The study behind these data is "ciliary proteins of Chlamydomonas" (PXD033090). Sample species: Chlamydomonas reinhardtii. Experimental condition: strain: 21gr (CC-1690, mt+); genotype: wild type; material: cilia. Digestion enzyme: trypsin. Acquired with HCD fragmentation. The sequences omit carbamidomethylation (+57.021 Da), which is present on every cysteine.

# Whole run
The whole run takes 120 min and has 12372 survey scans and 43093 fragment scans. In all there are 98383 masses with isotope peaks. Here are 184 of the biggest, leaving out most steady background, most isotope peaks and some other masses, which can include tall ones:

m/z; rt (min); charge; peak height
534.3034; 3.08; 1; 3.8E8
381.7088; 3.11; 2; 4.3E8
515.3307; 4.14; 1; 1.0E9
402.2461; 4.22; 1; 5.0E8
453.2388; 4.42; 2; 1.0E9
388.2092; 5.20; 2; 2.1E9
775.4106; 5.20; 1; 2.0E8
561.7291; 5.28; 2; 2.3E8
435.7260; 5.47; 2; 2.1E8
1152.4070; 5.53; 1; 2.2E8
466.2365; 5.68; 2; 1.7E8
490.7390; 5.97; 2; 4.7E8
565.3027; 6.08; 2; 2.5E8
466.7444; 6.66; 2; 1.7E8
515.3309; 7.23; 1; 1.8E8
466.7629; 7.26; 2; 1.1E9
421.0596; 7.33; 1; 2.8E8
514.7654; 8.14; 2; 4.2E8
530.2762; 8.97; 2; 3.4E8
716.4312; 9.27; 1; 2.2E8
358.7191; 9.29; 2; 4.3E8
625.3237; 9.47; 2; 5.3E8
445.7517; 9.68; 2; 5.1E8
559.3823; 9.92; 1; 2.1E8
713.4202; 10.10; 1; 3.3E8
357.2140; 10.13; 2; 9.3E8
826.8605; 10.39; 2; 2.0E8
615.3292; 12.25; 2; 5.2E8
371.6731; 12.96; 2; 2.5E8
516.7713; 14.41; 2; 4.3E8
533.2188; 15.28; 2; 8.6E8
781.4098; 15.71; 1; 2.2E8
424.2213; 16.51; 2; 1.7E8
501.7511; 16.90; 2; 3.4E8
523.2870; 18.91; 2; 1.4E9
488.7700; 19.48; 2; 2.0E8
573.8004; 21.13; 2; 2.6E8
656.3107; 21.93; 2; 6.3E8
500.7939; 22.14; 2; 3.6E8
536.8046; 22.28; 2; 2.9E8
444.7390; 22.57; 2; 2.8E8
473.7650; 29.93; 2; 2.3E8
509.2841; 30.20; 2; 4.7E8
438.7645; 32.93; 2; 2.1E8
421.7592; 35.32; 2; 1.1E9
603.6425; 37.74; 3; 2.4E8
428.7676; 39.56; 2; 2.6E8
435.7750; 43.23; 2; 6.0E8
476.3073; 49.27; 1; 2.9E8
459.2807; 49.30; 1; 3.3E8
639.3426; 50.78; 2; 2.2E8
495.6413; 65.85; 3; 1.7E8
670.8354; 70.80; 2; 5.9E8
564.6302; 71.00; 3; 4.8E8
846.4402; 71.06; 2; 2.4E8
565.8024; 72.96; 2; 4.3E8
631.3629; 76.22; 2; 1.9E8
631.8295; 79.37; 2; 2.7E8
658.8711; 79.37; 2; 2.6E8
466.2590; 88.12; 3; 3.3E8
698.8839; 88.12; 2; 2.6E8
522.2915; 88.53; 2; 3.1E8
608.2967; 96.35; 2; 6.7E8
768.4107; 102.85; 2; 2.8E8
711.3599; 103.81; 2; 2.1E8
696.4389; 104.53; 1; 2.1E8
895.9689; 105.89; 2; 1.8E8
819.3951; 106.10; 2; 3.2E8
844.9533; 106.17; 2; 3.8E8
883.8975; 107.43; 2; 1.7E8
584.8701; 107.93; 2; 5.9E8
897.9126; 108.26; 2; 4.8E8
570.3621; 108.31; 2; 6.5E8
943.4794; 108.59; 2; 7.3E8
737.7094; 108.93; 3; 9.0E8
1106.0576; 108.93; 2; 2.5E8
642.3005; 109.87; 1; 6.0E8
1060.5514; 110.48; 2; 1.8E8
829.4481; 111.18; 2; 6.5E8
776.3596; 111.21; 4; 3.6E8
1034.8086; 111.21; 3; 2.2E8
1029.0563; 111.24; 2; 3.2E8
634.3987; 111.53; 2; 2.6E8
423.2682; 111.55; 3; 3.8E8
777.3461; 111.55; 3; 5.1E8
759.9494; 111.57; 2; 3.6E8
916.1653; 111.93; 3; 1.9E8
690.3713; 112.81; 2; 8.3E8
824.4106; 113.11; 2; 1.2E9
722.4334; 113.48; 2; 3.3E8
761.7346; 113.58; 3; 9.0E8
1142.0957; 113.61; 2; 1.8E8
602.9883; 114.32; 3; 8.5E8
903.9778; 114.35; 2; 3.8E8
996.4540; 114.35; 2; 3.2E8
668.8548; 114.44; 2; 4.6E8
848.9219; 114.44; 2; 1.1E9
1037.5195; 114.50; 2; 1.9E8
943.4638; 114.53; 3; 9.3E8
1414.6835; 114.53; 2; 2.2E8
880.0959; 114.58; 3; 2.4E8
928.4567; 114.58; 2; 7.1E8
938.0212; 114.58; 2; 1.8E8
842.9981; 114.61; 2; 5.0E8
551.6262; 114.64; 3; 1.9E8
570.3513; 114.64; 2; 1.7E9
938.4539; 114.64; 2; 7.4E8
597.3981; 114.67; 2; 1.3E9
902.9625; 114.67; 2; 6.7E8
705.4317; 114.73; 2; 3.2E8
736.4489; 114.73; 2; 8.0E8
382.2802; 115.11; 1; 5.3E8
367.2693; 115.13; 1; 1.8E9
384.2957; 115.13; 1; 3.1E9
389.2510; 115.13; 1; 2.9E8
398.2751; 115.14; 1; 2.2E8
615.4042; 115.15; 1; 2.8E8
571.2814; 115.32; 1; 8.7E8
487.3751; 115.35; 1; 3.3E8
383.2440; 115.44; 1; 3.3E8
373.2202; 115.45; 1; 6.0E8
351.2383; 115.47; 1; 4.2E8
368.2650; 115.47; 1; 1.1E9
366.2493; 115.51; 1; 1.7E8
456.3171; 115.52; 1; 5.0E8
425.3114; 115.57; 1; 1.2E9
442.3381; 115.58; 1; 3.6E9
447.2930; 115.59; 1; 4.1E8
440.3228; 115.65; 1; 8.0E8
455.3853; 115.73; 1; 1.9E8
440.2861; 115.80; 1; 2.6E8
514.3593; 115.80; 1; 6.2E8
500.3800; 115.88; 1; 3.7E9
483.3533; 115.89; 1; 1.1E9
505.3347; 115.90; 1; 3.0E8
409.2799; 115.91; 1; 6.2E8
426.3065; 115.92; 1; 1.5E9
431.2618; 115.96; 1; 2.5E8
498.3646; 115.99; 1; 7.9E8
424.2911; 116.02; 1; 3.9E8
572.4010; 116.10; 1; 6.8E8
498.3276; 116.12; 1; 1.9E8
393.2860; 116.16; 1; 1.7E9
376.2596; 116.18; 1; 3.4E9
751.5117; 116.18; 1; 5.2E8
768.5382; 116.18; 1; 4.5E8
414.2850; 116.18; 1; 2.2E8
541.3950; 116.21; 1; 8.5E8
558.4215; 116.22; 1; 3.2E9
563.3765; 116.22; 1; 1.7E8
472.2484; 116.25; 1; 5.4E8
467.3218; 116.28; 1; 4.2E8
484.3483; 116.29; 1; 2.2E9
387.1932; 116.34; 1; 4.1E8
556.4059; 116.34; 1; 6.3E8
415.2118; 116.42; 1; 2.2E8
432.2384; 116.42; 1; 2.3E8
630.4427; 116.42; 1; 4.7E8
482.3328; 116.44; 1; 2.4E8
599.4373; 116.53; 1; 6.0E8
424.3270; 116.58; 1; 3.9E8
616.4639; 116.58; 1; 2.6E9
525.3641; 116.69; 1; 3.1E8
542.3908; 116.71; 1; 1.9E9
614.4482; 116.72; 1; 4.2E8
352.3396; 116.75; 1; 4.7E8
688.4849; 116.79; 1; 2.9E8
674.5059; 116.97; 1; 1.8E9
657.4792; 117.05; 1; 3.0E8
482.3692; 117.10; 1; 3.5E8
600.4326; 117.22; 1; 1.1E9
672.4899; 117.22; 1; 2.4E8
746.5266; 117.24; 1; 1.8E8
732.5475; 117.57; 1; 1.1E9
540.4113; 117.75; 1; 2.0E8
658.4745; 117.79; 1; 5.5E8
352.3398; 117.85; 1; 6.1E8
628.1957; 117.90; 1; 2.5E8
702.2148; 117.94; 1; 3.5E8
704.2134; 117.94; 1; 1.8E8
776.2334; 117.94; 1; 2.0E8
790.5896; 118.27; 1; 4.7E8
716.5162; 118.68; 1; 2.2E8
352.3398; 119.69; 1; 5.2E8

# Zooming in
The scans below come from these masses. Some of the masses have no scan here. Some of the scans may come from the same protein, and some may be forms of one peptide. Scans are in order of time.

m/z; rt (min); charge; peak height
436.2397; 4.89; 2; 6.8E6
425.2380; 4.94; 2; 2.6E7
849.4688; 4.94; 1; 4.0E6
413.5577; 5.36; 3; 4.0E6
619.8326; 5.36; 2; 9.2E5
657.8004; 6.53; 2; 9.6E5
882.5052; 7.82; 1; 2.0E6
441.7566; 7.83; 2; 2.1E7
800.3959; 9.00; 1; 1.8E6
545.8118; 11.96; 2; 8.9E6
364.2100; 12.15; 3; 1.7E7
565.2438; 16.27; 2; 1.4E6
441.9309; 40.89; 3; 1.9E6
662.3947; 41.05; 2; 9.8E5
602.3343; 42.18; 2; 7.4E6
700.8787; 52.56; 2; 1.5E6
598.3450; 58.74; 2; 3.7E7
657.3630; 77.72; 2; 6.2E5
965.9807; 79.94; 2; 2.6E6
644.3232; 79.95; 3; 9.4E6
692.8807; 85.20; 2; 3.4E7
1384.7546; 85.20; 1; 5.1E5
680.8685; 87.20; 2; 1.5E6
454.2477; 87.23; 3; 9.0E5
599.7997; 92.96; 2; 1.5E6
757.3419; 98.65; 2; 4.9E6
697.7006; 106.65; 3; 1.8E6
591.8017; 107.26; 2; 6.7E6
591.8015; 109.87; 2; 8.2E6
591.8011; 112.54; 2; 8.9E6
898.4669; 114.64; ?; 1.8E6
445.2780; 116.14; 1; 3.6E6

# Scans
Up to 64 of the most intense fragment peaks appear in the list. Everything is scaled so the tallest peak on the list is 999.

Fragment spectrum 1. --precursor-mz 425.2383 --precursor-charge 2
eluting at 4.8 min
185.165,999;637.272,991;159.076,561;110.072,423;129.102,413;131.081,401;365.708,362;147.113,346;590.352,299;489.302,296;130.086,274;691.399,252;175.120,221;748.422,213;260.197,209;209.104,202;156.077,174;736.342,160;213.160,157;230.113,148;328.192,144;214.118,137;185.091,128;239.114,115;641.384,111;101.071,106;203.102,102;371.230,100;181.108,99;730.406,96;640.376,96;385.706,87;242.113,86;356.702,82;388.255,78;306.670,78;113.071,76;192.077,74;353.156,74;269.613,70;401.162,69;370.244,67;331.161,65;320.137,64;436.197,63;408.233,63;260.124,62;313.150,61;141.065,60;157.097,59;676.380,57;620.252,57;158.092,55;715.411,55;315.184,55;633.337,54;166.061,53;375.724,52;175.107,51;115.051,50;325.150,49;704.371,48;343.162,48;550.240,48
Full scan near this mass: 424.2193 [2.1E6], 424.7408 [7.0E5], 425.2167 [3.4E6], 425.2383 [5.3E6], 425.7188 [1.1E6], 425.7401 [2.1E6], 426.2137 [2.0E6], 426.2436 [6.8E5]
Peak identities: 101.071 (imm Q), 129.102 (y1-H2O), 130.086 (y1-NH3), 131.081 (a2), 141.065 (b2-H2O), 147.113 (y1), 159.076 (b2), 242.113 (b3-H2O), 260.124 (b3), 260.197 (y2), 313.150 (int. TTQ-H2O), 331.161 (int. TTQ), 343.162 (b4-H2O), 365.708 (y7-H2O^2), 370.244 (y3-H2O), 371.230 (y3-NH3), 388.255 (y3), 489.302 (y4), 590.352 (y5), 691.399 (y6), 730.406 (y7-H2O), 748.422 (y7)
Putative peptide: TGTTTQLK (confidence 0.99)
Protein: FAS1 domain-containing protein (CHLRE_12g492700v5, A0A2K3D1W1)

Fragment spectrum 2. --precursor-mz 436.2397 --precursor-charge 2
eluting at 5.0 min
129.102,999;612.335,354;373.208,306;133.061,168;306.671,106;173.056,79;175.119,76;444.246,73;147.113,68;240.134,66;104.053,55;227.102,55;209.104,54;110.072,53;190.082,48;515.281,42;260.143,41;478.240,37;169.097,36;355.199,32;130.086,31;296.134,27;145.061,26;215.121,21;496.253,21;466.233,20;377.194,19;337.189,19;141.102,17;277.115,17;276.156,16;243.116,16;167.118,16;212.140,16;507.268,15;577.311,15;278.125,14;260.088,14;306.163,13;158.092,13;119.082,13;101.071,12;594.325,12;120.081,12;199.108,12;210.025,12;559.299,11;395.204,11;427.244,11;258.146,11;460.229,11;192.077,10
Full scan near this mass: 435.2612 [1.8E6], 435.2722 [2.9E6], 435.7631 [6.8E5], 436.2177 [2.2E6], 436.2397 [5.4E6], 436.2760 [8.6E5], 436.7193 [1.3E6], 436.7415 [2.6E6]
Peak identities: 104.053 (imm M), 129.102 (y1-H2O), 130.086 (y1-NH3), 147.113 (y1), 240.134 (int. PAA), 243.116 (b2-NH3), 258.146 (y5^2), 260.143 (b2), 276.156 (y2), 306.671 (y6^2), 337.189 (int. PAAP), 355.199 (y3-H2O), 373.208 (y3), 444.246 (y4), 466.233 (int. PAAPE), 515.281 (y5), 594.325 (y6-H2O), 612.335 (y6)
Putative peptide: MKPAAPEK (confidence 0.99)
Protein: Fungal lipase-type domain-containing protein (CHLRE_09g390615v5, A0A2K3DE56)

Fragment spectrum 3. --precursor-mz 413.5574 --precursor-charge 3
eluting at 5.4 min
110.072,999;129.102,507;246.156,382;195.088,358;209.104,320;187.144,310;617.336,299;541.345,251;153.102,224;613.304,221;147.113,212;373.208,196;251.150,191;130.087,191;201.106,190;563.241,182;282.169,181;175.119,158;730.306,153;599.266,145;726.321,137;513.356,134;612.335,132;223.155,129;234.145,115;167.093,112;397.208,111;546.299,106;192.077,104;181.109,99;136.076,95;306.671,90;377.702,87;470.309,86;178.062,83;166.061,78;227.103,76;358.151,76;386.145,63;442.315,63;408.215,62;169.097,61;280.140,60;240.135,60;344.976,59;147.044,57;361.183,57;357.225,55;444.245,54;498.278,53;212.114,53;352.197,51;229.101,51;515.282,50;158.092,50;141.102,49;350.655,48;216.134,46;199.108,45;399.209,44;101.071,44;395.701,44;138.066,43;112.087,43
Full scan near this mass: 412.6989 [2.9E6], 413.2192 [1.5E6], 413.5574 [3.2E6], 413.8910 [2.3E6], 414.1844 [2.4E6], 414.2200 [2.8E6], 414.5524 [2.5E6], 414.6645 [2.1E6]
Compared with scan 2, the neutral mass is about 367.19 Da heavier. The peaks in common include scan 2's y1, y3, y4, y5, y6 and y6^2.
Peak identities: 110.072 (imm H), 129.102 (y1-H2O), 130.087 (y1-NH3), 147.113 (y1), 223.155 (a2), 240.135 (int. PAA), 251.150 (b2), 306.671 (y6^2), 352.197 (b3), 373.208 (y3), 444.245 (y4), 515.282 (y5), 612.335 (y6)
Putative peptide: HLTM(+15.99)KPAAPEK (confidence 0.99)
Protein: Fungal lipase-type domain-containing protein (CHLRE_09g390615v5, A0A2K3DE56)

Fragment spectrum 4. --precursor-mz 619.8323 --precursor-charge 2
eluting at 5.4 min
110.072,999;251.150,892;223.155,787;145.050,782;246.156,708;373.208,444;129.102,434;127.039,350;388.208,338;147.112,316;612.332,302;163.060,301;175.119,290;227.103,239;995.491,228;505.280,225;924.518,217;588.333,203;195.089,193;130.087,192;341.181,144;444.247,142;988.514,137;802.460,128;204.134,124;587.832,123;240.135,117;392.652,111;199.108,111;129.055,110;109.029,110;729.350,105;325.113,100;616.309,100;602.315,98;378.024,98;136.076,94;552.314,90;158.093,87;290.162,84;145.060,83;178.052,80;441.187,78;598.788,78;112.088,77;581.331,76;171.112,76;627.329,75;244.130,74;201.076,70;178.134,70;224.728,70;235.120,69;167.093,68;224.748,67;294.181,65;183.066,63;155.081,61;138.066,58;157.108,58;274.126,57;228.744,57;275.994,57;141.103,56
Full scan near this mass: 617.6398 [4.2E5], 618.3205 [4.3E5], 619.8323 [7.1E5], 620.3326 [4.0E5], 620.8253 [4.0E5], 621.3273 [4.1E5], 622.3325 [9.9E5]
The same neutral mass as scan 3, in a different charge state and at about the same time. Recurring here: scan 3's b2, y1, y3, y4 and y6.
Peak identities: 110.072 (imm H), 129.102 (y1-H2O), 130.087 (y1-NH3), 147.112 (y1), 223.155 (a2), 240.135 (int. PAA), 251.150 (b2), 373.208 (y3), 444.247 (y4), 587.832 (p-CH4SO^2), 612.332 (y6), 627.329 (b5), 802.460 (b8-CH4SO), 924.518 (y9-CH4SO), 988.514 (y9)
Putative peptide: HLTM(+15.99)KPAAPEK (confidence 0.99)
Protein: Fungal lipase-type domain-containing protein (CHLRE_09g390615v5, A0A2K3DE56)

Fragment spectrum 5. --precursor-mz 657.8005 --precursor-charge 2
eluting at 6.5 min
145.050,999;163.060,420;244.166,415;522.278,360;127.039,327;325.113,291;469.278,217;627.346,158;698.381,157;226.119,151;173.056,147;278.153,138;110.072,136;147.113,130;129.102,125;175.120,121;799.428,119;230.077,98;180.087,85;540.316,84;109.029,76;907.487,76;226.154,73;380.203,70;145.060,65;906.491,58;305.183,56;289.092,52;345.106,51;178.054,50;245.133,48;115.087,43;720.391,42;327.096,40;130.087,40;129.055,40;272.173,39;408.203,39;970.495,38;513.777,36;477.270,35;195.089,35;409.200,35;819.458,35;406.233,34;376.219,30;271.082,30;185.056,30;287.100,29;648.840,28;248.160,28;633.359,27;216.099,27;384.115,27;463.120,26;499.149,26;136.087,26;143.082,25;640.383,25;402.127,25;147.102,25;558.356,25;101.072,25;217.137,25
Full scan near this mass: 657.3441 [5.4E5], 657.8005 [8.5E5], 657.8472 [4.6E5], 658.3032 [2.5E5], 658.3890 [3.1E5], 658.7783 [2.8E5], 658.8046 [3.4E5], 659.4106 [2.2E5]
Peak identities: 101.072 (imm Q), 129.102 (y1-H2O), 130.087 (y1-NH3), 145.060 (a2), 147.113 (y1), 173.056 (b2), 226.154 (y2-H2O), 230.077 (b3), 244.166 (y2), 287.100 (int. DGN), 327.096 (b4-H2O), 345.106 (b4), 384.115 (b5-H2O), 402.127 (b5), 469.278 (y4), 540.316 (y5), 627.346 (y6), 698.381 (y7), 799.428 (y8), 970.495 (y10)
Putative peptide: DGGDGNTASAPQPK (confidence 0.99)
Protein: Fungal lipase-type domain-containing protein (CHLRE_09g390615v5, A0A2K3DE56)

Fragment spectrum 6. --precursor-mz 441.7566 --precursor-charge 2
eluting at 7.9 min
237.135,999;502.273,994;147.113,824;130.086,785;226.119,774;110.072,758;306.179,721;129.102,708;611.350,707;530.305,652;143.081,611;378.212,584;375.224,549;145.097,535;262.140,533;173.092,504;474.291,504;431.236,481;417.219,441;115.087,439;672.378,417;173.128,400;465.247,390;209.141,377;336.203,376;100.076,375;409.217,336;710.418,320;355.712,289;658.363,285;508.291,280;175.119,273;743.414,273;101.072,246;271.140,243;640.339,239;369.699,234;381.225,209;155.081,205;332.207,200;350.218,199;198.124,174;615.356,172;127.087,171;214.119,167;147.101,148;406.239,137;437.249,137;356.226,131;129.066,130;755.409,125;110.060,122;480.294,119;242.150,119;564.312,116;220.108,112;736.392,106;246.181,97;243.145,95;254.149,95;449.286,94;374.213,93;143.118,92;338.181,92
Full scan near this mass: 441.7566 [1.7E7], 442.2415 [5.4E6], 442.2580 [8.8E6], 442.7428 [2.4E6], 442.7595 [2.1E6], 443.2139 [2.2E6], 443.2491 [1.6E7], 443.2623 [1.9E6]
Peak identities: 110.072 (imm H), 129.102 (y1-H2O), 130.086 (y1-NH3), 145.097 (a2), 147.113 (y1), 155.081 (b2-H2O), 173.092 (b2), 254.149 (b3-H2O), 262.140 (y2), 306.179 (y5^2), 336.203 (int. VHV), 338.181 (int. TVH), 350.218 (int. HVI), 355.712 (y6^2), 375.224 (y3), 381.225 (a4), 406.239 (y7^2), 409.217 (b4), 437.249 (int. TVHV), 449.286 (int. VHVI), 465.247 (int. HVID), 474.291 (y4), 480.294 (a5), 508.291 (b5), 611.350 (y5), 710.418 (y6), 736.392 (b7)
Putative peptide: ATVHVIDK (confidence 0.99)
Protein: FAS1 domain-containing protein (CHLRE_12g492700v5, A0A2K3D1W1)

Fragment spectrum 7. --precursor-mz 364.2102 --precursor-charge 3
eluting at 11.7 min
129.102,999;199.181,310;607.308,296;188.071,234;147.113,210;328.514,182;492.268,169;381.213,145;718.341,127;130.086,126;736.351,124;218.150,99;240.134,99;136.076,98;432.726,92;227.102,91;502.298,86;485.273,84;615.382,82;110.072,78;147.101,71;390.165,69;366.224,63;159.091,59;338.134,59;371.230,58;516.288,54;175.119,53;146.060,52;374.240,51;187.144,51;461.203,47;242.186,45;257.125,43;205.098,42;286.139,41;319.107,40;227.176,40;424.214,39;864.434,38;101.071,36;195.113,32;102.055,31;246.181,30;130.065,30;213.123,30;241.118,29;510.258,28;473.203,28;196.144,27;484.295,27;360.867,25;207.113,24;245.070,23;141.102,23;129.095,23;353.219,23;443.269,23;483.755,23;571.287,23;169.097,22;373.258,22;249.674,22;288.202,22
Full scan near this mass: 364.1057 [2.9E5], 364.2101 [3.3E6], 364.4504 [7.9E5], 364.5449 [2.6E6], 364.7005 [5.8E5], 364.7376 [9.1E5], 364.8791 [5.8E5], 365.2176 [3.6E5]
Peak identities: 102.055 (imm E), 129.102 (y1-H2O), 130.086 (y1-NH3), 136.076 (imm Y), 147.113 (y1), 199.181 (a2), 218.150 (y2), 227.176 (b2), 353.219 (int. IKE-H2O), 371.230 (int. IKE), 381.213 (y3), 390.165 (int. PEY), 424.214 (y7-NH3^2), 432.726 (y7^2), 461.203 (int. PEYA), 510.258 (y4), 607.308 (y5), 718.341 (y6-H2O), 736.351 (y6)
Putative peptide: IIKEPEYAK (confidence 0.99)
Protein: Fungal lipase-type domain-containing protein (CHLRE_09g390615v5, A0A2K3DE56)

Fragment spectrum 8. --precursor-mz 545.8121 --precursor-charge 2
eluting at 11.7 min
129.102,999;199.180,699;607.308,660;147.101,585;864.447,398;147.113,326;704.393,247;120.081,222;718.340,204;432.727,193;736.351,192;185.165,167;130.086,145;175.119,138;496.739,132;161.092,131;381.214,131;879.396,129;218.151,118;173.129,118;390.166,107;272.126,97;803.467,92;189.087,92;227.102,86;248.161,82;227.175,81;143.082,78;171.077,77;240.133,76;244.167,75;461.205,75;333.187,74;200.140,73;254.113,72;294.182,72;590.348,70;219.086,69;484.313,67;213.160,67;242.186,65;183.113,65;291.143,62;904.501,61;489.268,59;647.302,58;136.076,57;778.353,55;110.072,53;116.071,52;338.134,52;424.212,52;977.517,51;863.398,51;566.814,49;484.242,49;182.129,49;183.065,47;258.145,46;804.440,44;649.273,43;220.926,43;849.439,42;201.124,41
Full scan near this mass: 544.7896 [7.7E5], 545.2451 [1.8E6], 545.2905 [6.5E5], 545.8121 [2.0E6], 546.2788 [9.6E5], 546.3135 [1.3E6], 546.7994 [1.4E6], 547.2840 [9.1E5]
The same neutral mass as scan 7, at another charge and at about the same time. The peaks in common include scan 7's b2, y1, y2, y3, y5, y6 and y7^2.
Peak identities: 129.102 (y1-H2O), 130.086 (y1-NH3), 136.076 (imm Y), 147.113 (y1), 199.180 (a2), 200.140 (y2-H2O), 201.124 (y2-NH3), 218.151 (y2), 227.175 (b2), 381.214 (y3), 390.166 (int. PEY), 424.212 (y7-NH3^2), 432.727 (y7^2), 461.205 (int. PEYA), 484.242 (int. KEPE), 484.313 (b4), 489.268 (y8^2), 607.308 (y5), 718.340 (y6-H2O), 736.351 (y6), 864.447 (y7)
Putative peptide: IIKEPEYAK (confidence 0.99)
Protein: Fungal lipase-type domain-containing protein (CHLRE_09g390615v5, A0A2K3DE56)

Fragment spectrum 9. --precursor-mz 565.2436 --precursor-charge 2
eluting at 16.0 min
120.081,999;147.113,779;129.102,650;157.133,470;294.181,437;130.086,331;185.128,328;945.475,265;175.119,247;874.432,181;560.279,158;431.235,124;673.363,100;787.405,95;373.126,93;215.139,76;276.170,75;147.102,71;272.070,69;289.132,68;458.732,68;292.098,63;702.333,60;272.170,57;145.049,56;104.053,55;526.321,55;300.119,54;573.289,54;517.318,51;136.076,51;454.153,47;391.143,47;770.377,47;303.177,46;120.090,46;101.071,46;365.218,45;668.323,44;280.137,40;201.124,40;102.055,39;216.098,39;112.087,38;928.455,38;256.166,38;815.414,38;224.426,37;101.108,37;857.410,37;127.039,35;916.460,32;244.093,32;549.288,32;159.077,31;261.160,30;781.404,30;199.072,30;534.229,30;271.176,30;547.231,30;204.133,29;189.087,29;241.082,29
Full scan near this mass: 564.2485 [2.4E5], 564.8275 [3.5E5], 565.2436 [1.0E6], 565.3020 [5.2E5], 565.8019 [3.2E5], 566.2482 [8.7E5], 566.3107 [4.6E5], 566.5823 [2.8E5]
Peak identities: no assignments
Putative peptide: no confident match
Some peaks fit a peptide that may have been co-isolated: ALASNLEQQR (2+), giving 175.119 (y1), 185.128 (b2), 256.166 (b3), 303.177 (y2), 431.235 (y3), 560.279 (y4), 673.363 (y5), 787.405 (y6), 874.432 (y7), 945.475 (y8)

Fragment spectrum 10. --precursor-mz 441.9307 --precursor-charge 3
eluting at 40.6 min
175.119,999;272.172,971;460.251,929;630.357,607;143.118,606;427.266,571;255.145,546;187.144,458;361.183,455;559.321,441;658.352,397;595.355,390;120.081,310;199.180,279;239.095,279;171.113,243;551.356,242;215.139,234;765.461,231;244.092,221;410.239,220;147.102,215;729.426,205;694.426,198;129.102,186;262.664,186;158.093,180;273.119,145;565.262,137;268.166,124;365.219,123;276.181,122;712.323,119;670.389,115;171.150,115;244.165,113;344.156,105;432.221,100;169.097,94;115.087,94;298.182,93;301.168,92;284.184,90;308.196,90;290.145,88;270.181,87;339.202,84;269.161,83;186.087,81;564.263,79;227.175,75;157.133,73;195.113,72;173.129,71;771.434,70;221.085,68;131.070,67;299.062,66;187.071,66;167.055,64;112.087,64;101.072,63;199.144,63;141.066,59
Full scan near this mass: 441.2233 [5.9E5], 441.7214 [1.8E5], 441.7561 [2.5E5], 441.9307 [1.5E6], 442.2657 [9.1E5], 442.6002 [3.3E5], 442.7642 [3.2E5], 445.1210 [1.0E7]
Peak identities: 101.072 (imm Q), 112.087 (imm R-NH3), 143.118 (int. LG-CO), 158.093 (y1-NH3), 169.097 (int. PA), 171.113 (int. LG), 171.150 (int. VV-CO), 175.119 (y1), 186.087 (int. GQ), 187.071 (int. AD), 199.144 (int. VV), 262.664 (b5^2), 268.166 (int. PAV), 270.181 (int. VAV), 273.119 (y2-NH3), 290.145 (y2), 298.182 (b6^2), 339.202 (b7-NH3^2), 344.156 (y3-NH3), 361.183 (y3), 365.219 (y7^2), 410.239 (b4-NH3), 427.266 (b4), 460.251 (y4), 559.321 (y5), 595.355 (b6), 630.357 (y6), 694.426 (b7), 729.426 (y7), 765.461 (b8)
Putative peptide: KLGQPAVAVVADR (confidence 0.99)
Protein: Fungal lipase-type domain-containing protein (CHLRE_09g390615v5, A0A2K3DE56)

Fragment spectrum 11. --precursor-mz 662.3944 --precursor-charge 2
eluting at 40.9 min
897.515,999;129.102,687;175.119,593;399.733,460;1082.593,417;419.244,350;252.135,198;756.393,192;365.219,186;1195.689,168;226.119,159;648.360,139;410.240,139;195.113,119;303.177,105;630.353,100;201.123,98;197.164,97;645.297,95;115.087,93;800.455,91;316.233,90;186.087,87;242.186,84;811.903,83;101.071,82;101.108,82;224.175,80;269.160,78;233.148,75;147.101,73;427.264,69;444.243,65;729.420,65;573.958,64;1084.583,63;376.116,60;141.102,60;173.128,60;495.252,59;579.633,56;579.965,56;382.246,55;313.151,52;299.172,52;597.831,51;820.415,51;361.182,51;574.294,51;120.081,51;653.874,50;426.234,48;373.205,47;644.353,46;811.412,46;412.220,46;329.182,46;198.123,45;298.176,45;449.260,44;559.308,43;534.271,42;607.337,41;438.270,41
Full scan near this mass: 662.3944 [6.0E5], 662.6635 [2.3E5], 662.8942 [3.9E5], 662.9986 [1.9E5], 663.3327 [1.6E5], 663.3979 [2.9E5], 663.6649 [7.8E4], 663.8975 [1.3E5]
The same neutral mass as scan 10, in a different charge state and at about the same time. Recurring here: that scan's b4, b6^2, y1, y3, y6, y7 and y7^2.
Peak identities: 101.071 (imm Q), 101.108 (a1), 175.119 (y1), 186.087 (int. GQ), 198.123 (int. QP-CO), 224.175 (b2-H2O), 226.119 (int. QP), 242.186 (b2), 298.176 (b6^2), 299.172 (int. LGQ), 361.182 (y3), 365.219 (y7^2), 410.240 (b4-NH3), 427.264 (b4), 438.270 (int. PAVAV), 449.260 (y9^2), 630.353 (y6), 653.874 (p-NH3^2), 729.420 (y7), 800.455 (y8), 897.515 (y9), 1082.593 (y11), 1195.689 (y12)
Putative peptide: KLGQPAVAVVADR (confidence 0.99)
Protein: Fungal lipase-type domain-containing protein (CHLRE_09g390615v5, A0A2K3DE56)

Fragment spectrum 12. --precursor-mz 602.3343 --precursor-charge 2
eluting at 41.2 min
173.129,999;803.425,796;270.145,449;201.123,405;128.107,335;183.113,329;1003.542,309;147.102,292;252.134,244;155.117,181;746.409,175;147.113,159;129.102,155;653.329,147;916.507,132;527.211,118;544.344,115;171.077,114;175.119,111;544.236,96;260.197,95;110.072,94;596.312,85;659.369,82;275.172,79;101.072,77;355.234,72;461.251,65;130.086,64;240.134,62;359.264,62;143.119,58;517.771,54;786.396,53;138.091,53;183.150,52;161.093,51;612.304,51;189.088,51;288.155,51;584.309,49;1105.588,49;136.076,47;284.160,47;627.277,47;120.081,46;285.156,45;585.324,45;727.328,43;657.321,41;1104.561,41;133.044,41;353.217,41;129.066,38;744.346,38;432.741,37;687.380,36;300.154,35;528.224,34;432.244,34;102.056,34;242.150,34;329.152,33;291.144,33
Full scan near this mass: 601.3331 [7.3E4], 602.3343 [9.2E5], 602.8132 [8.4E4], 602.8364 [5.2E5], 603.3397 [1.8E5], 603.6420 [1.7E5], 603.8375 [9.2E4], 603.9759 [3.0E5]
Peak identities: 129.102 (y1-H2O), 130.086 (y1-NH3), 147.113 (y1), 161.093 (int. TS-CO), 171.077 (int. TS-H2O), 173.129 (a2), 183.113 (b2-H2O), 189.088 (int. TS), 201.123 (b2), 260.197 (y2), 270.145 (b3-H2O), 285.156 (int. ANV), 288.155 (b3), 359.264 (y3), 544.344 (y5), 659.369 (y6), 746.409 (y7), 786.396 (y8-NH3), 803.425 (y8), 916.507 (y9), 1003.542 (y10)
Putative peptide: VTSIGSDANVIK (confidence 0.99)
Protein: FAS1 domain-containing protein (CHLRE_12g492700v5, A0A2K3D1W1)

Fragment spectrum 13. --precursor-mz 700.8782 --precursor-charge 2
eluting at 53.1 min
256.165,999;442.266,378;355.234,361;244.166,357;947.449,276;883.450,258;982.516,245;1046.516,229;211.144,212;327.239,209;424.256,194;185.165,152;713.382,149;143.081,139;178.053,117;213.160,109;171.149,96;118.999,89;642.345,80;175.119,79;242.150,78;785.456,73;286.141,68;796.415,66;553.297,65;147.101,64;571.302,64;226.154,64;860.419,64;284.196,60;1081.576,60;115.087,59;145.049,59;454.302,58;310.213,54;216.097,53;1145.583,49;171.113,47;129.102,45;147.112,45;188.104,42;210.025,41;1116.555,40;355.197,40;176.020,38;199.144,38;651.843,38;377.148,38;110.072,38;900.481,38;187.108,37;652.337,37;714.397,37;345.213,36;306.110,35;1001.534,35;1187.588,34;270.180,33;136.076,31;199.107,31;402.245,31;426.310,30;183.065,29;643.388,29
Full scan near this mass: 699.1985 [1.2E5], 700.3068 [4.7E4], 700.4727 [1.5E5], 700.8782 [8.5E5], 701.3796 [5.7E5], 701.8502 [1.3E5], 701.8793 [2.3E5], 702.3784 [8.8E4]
Peak identities: 115.087 (a2), 129.102 (y1-H2O), 143.081 (b2), 147.112 (y1), 171.113 (int. PT-CO), 171.149 (int. VV-CO), 185.165 (int. LV-CO), 187.108 (int. VS), 199.107 (int. PT), 199.144 (int. VV), 213.160 (int. LV), 226.154 (y2-H2O), 244.166 (y2), 256.165 (b3), 284.196 (int. ALV), 306.110 (int. SM(+15.99)A), 327.239 (a4), 345.213 (y3), 355.234 (b4), 377.148 (int. SM(+15.99)AA), 424.256 (y4-H2O), 426.310 (a5), 442.266 (y4), 454.302 (b5), 553.297 (y5-H2O), 571.302 (y5), 642.345 (y6), 713.382 (y7), 796.415 (y8-CH4SO), 860.419 (y8), 883.450 (y9-CH4SO), 947.449 (y9), 982.516 (y10-CH4SO), 1046.516 (y10), 1145.583 (y11)
Putative peptide: AALVVSM(+15.99)AAEPTPK (confidence 0.99)
Protein: Fungal lipase-type domain-containing protein (CHLRE_09g390615v5, A0A2K3DE56)

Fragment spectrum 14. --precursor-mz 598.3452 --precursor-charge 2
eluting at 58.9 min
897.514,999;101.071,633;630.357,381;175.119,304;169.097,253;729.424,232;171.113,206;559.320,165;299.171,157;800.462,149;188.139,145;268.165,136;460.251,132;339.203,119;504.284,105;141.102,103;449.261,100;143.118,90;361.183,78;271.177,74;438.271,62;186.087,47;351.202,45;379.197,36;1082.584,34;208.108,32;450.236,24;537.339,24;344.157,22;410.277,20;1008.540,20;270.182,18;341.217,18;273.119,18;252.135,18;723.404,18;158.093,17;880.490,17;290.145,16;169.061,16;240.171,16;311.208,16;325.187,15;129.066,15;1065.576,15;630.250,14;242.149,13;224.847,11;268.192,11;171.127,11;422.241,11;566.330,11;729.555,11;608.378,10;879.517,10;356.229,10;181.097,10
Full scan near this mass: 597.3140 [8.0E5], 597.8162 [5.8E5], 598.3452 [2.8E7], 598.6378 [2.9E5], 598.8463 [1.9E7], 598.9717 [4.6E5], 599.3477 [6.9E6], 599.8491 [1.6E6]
Against scan 10, the neutral mass is about 128.09 Da lighter. The peaks in common include that scan's y1, y2, y3, y4, y5, y6 and y7. Moved by the same mass: that scan's b4 to 299.171 (b3 here), b7 to 566.330 (b6 here).
Peak identities: 101.071 (imm Q), 141.102 (int. PA-CO), 143.118 (a2), 158.093 (y1-NH3), 169.097 (int. PA), 171.113 (b2), 175.119 (y1), 186.087 (int. GQ), 242.149 (int. AVA), 268.165 (int. PAV), 270.182 (int. VAV), 271.177 (a3), 273.119 (y2-NH3), 290.145 (y2), 299.171 (b3), 339.203 (int. PAVA), 341.217 (int. AVAV), 344.157 (y3-NH3), 361.183 (y3), 379.197 (b4-NH3), 438.271 (int. PAVAV), 449.261 (y9^2), 450.236 (b5-NH3), 460.251 (y4), 504.284 (y10-H2O^2), 537.339 (int. PAVAVV), 559.320 (y5), 566.330 (b6), 630.357 (y6), 729.424 (y7), 800.462 (y8), 880.490 (y9-NH3), 897.514 (y9), 1008.540 (y10-NH3), 1065.576 (y11-NH3)
Putative peptide: LGQPAVAVVADR (confidence 0.99)
Protein: Fungal lipase-type domain-containing protein (CHLRE_09g390615v5, A0A2K3DE56)

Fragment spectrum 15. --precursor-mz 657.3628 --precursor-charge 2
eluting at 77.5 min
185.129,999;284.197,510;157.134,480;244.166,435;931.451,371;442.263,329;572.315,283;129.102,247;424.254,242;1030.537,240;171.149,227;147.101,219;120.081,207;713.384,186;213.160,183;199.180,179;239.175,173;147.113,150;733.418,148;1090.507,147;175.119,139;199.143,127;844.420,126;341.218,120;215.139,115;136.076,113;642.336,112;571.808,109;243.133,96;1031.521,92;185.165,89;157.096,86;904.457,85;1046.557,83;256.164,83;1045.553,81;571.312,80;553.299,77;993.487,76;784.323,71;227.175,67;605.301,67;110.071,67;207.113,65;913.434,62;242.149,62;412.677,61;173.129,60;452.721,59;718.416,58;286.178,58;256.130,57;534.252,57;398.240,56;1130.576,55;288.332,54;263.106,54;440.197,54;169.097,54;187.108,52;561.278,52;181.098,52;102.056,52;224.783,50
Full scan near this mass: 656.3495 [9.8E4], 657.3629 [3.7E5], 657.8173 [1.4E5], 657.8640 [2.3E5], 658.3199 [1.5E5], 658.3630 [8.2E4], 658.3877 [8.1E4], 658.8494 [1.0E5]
Against scan 13, this peptide measures about 87.03 Da lighter. Recurring here: scan 13's y1, y2, y4, y5, y6 and y7.
Peak identities: 102.056 (imm E), 129.102 (y1-H2O), 147.113 (y1), 157.134 (a2), 169.097 (int. VS-H2O), 171.149 (int. VV-CO), 185.129 (b2), 185.165 (int. LV-CO), 187.108 (int. VS), 199.143 (int. VV), 213.160 (int. LV), 244.166 (y2), 284.197 (b3), 286.178 (int. VVS), 424.254 (y4-H2O), 442.263 (y4), 553.299 (y5-H2O), 571.312 (y5), 642.336 (y6), 713.384 (y7), 844.420 (y8), 913.434 (y9-H2O), 931.451 (y9), 1030.537 (y10)
Putative peptide: ALVVSMAAEPTPK (confidence 0.99)
Protein: Fungal lipase-type domain-containing protein (CHLRE_09g390615v5, A0A2K3DE56)

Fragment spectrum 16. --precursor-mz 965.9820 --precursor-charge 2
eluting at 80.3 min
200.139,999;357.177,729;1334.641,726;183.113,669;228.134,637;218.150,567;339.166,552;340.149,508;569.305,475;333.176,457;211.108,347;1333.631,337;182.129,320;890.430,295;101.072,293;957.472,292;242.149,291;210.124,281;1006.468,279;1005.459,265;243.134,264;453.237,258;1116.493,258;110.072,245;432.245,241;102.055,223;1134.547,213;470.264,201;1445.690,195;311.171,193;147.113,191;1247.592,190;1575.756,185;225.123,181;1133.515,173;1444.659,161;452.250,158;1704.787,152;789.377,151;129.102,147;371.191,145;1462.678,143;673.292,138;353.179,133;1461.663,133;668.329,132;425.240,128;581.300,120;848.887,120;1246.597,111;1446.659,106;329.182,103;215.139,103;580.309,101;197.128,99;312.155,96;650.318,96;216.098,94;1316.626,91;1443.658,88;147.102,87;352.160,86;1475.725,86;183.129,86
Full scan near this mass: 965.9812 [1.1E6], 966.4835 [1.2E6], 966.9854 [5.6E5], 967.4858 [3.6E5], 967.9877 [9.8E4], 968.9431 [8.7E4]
Peak identities: 101.072 (a1), 102.055 (imm E), 110.072 (imm H), 129.102 (y1-H2O), 147.113 (y1), 200.139 (a2), 210.124 (b2-H2O), 211.108 (b2-NH3), 215.139 (int. EL-CO), 216.098 (int. QS), 218.150 (y2), 225.123 (int. EL-H2O), 228.134 (b2), 242.149 (int. LQ), 243.134 (int. EL), 329.182 (a3), 333.176 (y3), 339.166 (b3-H2O), 340.149 (b3-NH3), 352.160 (int. HVD), 353.179 (int. ELQ-H2O), 357.177 (b3), 371.191 (int. ELQ), 432.245 (y4), 452.250 (b4-H2O), 453.237 (b4-NH3), 470.264 (b4), 569.305 (y5), 580.309 (b5-H2O), 581.300 (b5-NH3), 668.329 (b6-NH3), 789.377 (y7), 848.887 (b15-NH3^2), 890.430 (y8), 957.472 (p-NH3^2), 1005.459 (y9), 1006.468 (y9 13C), 1116.493 (y10-NH3), 1133.515 (y10), 1246.597 (y11), 1316.626 (y12-NH3), 1333.631 (y12), 1443.658 (y13-H2O), 1444.659 (y13-NH3)
Putative peptide: QVELQSLQDTGYHVDAK (confidence 0.99)
Protein: Fungal lipase-type domain-containing protein (CHLRE_09g390615v5, A0A2K3DE56)

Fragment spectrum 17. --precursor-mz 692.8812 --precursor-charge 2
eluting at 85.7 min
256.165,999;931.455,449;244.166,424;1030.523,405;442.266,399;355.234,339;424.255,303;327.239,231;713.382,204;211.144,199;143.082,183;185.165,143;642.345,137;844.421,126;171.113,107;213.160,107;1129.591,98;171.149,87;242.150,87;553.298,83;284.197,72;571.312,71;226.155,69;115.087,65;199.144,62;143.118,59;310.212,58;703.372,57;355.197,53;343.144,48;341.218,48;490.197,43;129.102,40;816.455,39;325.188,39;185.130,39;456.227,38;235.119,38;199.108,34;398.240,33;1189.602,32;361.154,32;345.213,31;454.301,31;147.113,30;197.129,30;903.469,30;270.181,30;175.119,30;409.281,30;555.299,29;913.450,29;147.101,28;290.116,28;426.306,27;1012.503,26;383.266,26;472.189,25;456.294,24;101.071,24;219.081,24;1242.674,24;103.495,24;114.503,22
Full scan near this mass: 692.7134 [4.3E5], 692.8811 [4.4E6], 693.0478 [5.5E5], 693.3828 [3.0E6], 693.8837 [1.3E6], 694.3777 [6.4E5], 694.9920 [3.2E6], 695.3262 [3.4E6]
Compared with scan 13, the neutral mass is about 15.99 Da lighter. Recurring here: that scan's b5, y1, y2, y3, y4, y5, y6 and y7. Moved by the same mass: that scan's y8 to 844.421, y9 to 931.455, y10 to 1030.523, y11 to 1129.591.
Peak identities: 115.087 (a2), 129.102 (y1-H2O), 143.082 (b2), 147.113 (y1), 171.113 (int. PT-CO), 171.149 (int. VV-CO), 185.130 (int. AL), 185.165 (int. LV-CO), 199.108 (int. PT), 199.144 (int. VV), 213.160 (int. LV), 219.081 (int. SM), 226.155 (y2-H2O), 244.166 (y2), 256.165 (b3), 284.197 (int. ALV), 290.116 (int. SMA), 327.239 (a4), 345.213 (y3), 355.234 (b4), 361.154 (int. SMAA), 383.266 (int. ALVV), 424.255 (y4-H2O), 426.306 (a5), 442.266 (y4), 454.301 (b5), 553.298 (y5-H2O), 571.312 (y5), 642.345 (y6), 713.382 (y7), 844.421 (y8), 913.450 (y9-H2O), 931.455 (y9), 1030.523 (y10), 1129.591 (y11), 1242.674 (y12)
Putative peptide: AALVVSMAAEPTPK (confidence 0.99)
Protein: Fungal lipase-type domain-containing protein (CHLRE_09g390615v5, A0A2K3DE56)

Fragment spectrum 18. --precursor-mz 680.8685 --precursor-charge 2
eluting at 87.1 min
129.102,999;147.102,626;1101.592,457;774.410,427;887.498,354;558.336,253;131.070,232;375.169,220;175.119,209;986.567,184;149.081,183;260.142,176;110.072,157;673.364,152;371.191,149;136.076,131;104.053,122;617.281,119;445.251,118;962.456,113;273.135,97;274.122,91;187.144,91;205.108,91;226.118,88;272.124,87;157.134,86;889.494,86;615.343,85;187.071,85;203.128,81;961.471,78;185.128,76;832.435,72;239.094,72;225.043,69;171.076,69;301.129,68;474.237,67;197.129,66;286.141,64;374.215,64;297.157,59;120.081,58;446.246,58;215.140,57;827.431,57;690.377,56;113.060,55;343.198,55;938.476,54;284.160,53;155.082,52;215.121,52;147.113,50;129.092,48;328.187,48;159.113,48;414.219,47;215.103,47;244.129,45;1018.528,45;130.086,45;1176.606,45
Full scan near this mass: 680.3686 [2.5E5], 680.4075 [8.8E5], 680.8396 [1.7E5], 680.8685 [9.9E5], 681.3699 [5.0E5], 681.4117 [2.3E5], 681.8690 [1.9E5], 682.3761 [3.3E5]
Peak identities: 104.053 (imm M), 175.119 (y1), 260.142 (b2), 328.187 (int. DVL), 343.198 (int. KDV), 374.215 (y4), 375.169 (b3), 445.251 (y5), 446.246 (a4), 474.237 (b4), 558.336 (y6), 615.343 (y12^2), 673.364 (y7), 774.410 (y8), 887.498 (y9), 986.567 (y10), 1101.592 (y11)
Putative peptide: MKDVLTDLAGAAR (confidence 0.99)
Protein: Fungal lipase-type domain-containing protein (CHLRE_09g390615v5, A0A2K3DE56)

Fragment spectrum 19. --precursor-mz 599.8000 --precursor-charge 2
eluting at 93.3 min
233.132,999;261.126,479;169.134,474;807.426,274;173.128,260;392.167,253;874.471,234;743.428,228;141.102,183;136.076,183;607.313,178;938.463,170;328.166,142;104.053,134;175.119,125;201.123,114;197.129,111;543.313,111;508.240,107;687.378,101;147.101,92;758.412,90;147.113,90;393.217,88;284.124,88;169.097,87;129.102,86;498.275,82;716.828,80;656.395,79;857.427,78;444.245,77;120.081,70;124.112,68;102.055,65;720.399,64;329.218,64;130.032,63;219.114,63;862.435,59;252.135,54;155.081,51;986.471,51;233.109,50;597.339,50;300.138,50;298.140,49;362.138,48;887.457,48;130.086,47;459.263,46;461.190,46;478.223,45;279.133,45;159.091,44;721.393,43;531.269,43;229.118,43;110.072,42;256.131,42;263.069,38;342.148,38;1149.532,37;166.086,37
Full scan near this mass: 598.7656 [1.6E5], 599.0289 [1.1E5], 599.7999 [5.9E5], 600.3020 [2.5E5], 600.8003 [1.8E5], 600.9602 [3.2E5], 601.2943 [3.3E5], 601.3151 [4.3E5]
Peak identities: 104.053 (imm M), 129.102 (y1-H2O), 130.086 (y1-NH3), 147.113 (y1), 197.129 (b2-CH4SO), 233.132 (a2), 261.126 (b2), 328.166 (b3-CH4SO), 329.218 (y3-CH4SO), 362.138 (int. VDM(+15.99)), 392.167 (b3), 393.217 (y3), 444.245 (y4-CH4SO), 461.190 (b4-H2O), 508.240 (y4), 543.313 (y5-CH4SO), 607.313 (y5), 656.395 (y6-CH4SO), 720.399 (y6), 743.428 (y7-CH4SO), 807.426 (y7), 874.471 (y8-CH4SO), 938.463 (y8)
Putative peptide: M(+15.99)LMSIVDM(+15.99)VK (confidence 0.99)
Protein: Fungal lipase-type domain-containing protein (CHLRE_09g390615v5, A0A2K3DE56)

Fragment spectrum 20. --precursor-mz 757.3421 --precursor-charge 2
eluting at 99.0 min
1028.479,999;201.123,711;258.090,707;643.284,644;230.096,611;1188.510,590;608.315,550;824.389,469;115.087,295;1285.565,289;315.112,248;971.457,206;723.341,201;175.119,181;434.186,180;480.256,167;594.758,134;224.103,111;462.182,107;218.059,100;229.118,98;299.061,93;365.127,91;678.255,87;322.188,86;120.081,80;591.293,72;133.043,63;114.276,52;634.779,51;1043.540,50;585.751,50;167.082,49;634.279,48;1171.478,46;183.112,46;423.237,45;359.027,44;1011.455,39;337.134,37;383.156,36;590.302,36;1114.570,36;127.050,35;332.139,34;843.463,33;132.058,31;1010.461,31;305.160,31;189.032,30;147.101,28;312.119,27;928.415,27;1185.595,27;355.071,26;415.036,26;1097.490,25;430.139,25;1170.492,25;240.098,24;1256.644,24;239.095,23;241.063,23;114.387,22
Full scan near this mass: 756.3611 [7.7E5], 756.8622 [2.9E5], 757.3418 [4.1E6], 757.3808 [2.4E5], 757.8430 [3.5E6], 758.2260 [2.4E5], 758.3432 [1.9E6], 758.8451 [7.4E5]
Peak identities: 120.081 (imm F), 133.043 (imm C(cam)), 175.119 (y1), 201.123 (a2), 218.059 (int. CG), 229.118 (b2), 230.096 (int. PC-CO), 258.090 (int. PC), 305.160 (y2-NH3), 315.112 (int. PCG), 322.188 (y2), 365.127 (int. CGF), 423.237 (y3), 462.182 (int. PCGF), 480.256 (y4), 585.751 (y10-H2O^2), 590.302 (y5-H2O), 591.293 (y5-NH3), 594.758 (y10^2), 608.315 (y5), 634.279 (y11-H2O^2), 634.779 (y11-H2O^2 13C), 643.284 (y11^2), 678.255 (int. PCGFTD), 723.341 (y6), 824.389 (y7), 971.457 (y8), 1010.461 (y9-H2O), 1011.455 (y9-NH3), 1028.479 (y9), 1170.492 (y10-H2O), 1171.478 (y10-NH3), 1188.510 (y10), 1285.565 (y11)
Putative peptide: DLPCGFTDQGTFR (confidence 0.99)
Protein: FAS1 domain-containing protein (CHLRE_12g492700v5, A0A2K3D1W1)

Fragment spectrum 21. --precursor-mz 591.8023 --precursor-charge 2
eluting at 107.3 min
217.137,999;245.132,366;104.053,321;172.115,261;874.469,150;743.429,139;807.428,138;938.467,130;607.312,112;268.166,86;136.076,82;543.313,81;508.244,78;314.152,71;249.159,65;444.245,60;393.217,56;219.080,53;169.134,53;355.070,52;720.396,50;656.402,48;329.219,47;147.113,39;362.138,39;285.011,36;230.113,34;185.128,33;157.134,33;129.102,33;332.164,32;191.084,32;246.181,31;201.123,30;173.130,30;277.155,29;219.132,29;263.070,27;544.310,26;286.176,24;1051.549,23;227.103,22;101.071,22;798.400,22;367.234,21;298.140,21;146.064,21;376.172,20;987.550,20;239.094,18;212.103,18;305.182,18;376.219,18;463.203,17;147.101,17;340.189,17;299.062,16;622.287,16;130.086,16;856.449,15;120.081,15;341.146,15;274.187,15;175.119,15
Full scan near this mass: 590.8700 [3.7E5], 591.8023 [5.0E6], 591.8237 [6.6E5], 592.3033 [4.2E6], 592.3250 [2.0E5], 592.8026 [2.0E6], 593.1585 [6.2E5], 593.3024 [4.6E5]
Against scan 19, this peptide measures about 16.00 Da lighter. Shared peaks include that scan's y1, y3, y4, y5, y6, y7 and y8. Shifted by that mass: that scan's b2 to 245.132, b3 to 376.172.
Peak identities: 104.053 (imm M), 129.102 (y1-H2O), 130.086 (y1-NH3), 147.113 (y1), 173.130 (int. SI-CO), 191.084 (int. MS-CO), 201.123 (int. SI), 217.137 (a2), 219.080 (int. MS), 245.132 (b2), 246.181 (y2), 263.070 (int. DM(+15.99)), 314.152 (int. LMS-H2O), 329.219 (y3-CH4SO), 332.164 (int. LMS), 362.138 (int. VDM(+15.99)), 376.172 (b3), 393.217 (y3), 444.245 (y4-CH4SO), 463.203 (b4), 508.244 (y4), 543.313 (y5-CH4SO), 607.312 (y5), 656.402 (y6-CH4SO), 720.396 (y6), 743.429 (y7-CH4SO), 807.428 (y7), 874.469 (y8-CH4SO), 938.467 (y8), 987.550 (y9-CH4SO), 1051.549 (y9)
Putative peptide: MLMSIVDM(+15.99)VK (confidence 0.99)
Protein: Fungal lipase-type domain-containing protein (CHLRE_09g390615v5, A0A2K3DE56)

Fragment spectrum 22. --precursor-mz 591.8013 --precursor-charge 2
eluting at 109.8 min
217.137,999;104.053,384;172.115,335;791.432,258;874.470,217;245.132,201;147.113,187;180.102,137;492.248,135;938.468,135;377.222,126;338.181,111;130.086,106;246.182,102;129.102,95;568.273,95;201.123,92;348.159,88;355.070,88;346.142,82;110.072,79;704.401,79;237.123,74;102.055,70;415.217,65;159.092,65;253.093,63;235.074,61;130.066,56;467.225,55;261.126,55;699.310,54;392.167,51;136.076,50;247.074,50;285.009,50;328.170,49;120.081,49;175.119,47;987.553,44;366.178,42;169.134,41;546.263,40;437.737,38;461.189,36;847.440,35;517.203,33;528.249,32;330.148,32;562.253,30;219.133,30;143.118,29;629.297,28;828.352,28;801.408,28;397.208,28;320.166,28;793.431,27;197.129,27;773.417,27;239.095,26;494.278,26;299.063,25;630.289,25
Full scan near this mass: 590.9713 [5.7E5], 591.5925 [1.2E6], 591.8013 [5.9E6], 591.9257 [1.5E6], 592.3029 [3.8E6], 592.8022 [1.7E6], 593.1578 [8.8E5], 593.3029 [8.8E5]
Same precursor as scan 21, but 2 min later. A modification may sit on another residue here, which would move the fragments between the two sites. The peaks in common include scan 21's b2, y1, y2 and y8.
Peak identities: 104.053 (imm M), 129.102 (y1-H2O), 130.086 (y1-NH3), 147.113 (y1), 201.123 (int. SI), 217.137 (a2), 235.074 (int. M(+15.99)S), 245.132 (b2), 246.182 (y2), 247.074 (int. DM), 261.126 (int. LM(+15.99)), 328.170 (b3-CH4SO), 330.148 (int. LM(+15.99)S-H2O), 346.142 (int. VDM), 348.159 (int. LM(+15.99)S), 377.222 (y3), 392.167 (b3), 415.217 (int. SIVD), 461.189 (b4-H2O), 492.248 (y4), 704.401 (y6), 773.417 (y7-H2O), 791.432 (y7), 874.470 (y8-CH4SO), 938.468 (y8), 987.553 (y9-CH4SO)
Putative peptide: MLM(+15.99)SIVDMVK (confidence 0.99)
Protein: Fungal lipase-type domain-containing protein (CHLRE_09g390615v5, A0A2K3DE56)
Probable co-eluting peptide: TYDHLWEEMTEYR (3+), giving 175.119 (y1), 338.181 (y2), 467.225 (y3), 517.203 (b4), 568.273 (y4), 630.289 (b5), 699.310 (y5), 828.352 (y6)

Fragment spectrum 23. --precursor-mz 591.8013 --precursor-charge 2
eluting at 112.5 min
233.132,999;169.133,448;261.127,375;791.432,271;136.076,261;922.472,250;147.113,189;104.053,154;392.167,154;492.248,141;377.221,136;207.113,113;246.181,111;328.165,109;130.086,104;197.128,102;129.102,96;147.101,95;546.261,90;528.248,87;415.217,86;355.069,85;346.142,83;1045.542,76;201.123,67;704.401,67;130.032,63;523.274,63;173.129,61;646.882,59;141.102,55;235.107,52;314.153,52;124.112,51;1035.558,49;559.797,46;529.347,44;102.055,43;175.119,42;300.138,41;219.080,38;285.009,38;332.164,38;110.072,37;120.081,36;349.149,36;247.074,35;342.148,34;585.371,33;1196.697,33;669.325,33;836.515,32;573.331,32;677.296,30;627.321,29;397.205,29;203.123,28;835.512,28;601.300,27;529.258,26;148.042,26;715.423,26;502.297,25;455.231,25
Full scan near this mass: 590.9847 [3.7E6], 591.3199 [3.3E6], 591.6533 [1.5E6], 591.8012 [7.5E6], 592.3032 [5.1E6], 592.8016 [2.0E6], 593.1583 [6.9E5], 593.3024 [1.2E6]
Same precursor as scan 22, but 3 min later. A modification may sit on another residue here, which would move the fragments between the two sites. The peaks in common include scan 22's b3, y1, y2, y3, y4, y6 and y7.
Peak identities: 104.053 (imm M), 129.102 (y1-H2O), 130.086 (y1-NH3), 147.113 (y1), 173.129 (int. SI-CO), 197.128 (b2-CH4SO), 201.123 (int. SI), 219.080 (int. MS), 233.132 (a2), 246.181 (y2), 247.074 (int. DM), 261.127 (b2), 314.153 (int. LMS-H2O), 332.164 (int. LMS), 346.142 (int. VDM), 377.221 (y3), 392.167 (b3), 415.217 (int. SIVD), 492.248 (y4), 559.797 (p-CH4SO^2), 704.401 (y6), 791.432 (y7), 922.472 (y8), 1035.558 (y9)
Putative peptide: M(+15.99)LMSIVDMVK (confidence 0.99)
Protein: Fungal lipase-type domain-containing protein (CHLRE_09g390615v5, A0A2K3DE56)

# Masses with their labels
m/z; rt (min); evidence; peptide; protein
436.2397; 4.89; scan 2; MKPAAPEK; Fungal lipase-type domain-containing protein (A0A2K3DE56)
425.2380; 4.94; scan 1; TGTTTQLK; FAS1 domain-containing protein (A0A2K3D1W1)
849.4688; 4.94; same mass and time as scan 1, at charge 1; TGTTTQLK; FAS1 domain-containing protein (A0A2K3D1W1)
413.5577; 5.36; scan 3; HLTM(+15.99)KPAAPEK; Fungal lipase-type domain-containing protein (A0A2K3DE56)
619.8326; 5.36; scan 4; HLTM(+15.99)KPAAPEK; Fungal lipase-type domain-containing protein (A0A2K3DE56)
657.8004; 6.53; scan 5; DGGDGNTASAPQPK; Fungal lipase-type domain-containing protein (A0A2K3DE56)
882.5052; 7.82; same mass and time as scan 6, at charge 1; ATVHVIDK; FAS1 domain-containing protein (A0A2K3D1W1)
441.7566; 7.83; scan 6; ATVHVIDK; FAS1 domain-containing protein (A0A2K3D1W1)
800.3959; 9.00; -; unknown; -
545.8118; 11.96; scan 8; IIKEPEYAK; Fungal lipase-type domain-containing protein (A0A2K3DE56)
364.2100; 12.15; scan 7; IIKEPEYAK; Fungal lipase-type domain-containing protein (A0A2K3DE56)
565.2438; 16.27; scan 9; unknown; -
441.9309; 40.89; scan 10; KLGQPAVAVVADR; Fungal lipase-type domain-containing protein (A0A2K3DE56)
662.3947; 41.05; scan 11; KLGQPAVAVVADR; Fungal lipase-type domain-containing protein (A0A2K3DE56)
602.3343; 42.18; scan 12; VTSIGSDANVIK; FAS1 domain-containing protein (A0A2K3D1W1)
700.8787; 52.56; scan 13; AALVVSM(+15.99)AAEPTPK; Fungal lipase-type domain-containing protein (A0A2K3DE56)
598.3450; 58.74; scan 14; LGQPAVAVVADR; Fungal lipase-type domain-containing protein (A0A2K3DE56)
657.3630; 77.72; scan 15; ALVVSMAAEPTPK; Fungal lipase-type domain-containing protein (A0A2K3DE56)
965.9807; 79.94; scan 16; QVELQSLQDTGYHVDAK; Fungal lipase-type domain-containing protein (A0A2K3DE56)
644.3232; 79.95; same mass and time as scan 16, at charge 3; QVELQSLQDTGYHVDAK; Fungal lipase-type domain-containing protein (A0A2K3DE56)
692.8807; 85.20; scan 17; AALVVSMAAEPTPK; Fungal lipase-type domain-containing protein (A0A2K3DE56)
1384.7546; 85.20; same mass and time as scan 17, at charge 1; AALVVSMAAEPTPK; Fungal lipase-type domain-containing protein (A0A2K3DE56)
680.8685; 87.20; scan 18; MKDVLTDLAGAAR; Fungal lipase-type domain-containing protein (A0A2K3DE56)
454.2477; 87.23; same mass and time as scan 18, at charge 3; MKDVLTDLAGAAR; Fungal lipase-type domain-containing protein (A0A2K3DE56)
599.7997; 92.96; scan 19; M(+15.99)LMSIVDM(+15.99)VK; Fungal lipase-type domain-containing protein (A0A2K3DE56)
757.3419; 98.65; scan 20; DLPCGFTDQGTFR; FAS1 domain-containing protein (A0A2K3D1W1)
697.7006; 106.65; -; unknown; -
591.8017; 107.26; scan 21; MLMSIVDM(+15.99)VK; Fungal lipase-type domain-containing protein (A0A2K3DE56)
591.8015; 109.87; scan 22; MLM(+15.99)SIVDMVK; Fungal lipase-type domain-containing protein (A0A2K3DE56)
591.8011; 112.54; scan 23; M(+15.99)LMSIVDMVK; Fungal lipase-type domain-containing protein (A0A2K3DE56)
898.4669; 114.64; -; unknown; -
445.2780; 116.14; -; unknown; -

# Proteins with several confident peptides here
- Scans 1, 6, 12 and 20: 4 peptides of FAS1 domain-containing protein (CHLRE_12g492700v5, A0A2K3D1W1). These scans cover residues 145-156, 308-328 and 442-449 of its 521 residues.
- Scans 2, 3, 4, 5, 7, 8, 10, 11, 13, 14, 15, 16, 17, 18, 19, 21, 22 and 23: 11 peptides of Fungal lipase-type domain-containing protein (CHLRE_09g390615v5, A0A2K3DE56). These scans cover residues 11-24, 44-52, 74-83, 106-133, 149-162, 177-189 and 204-216 of its 483 residues.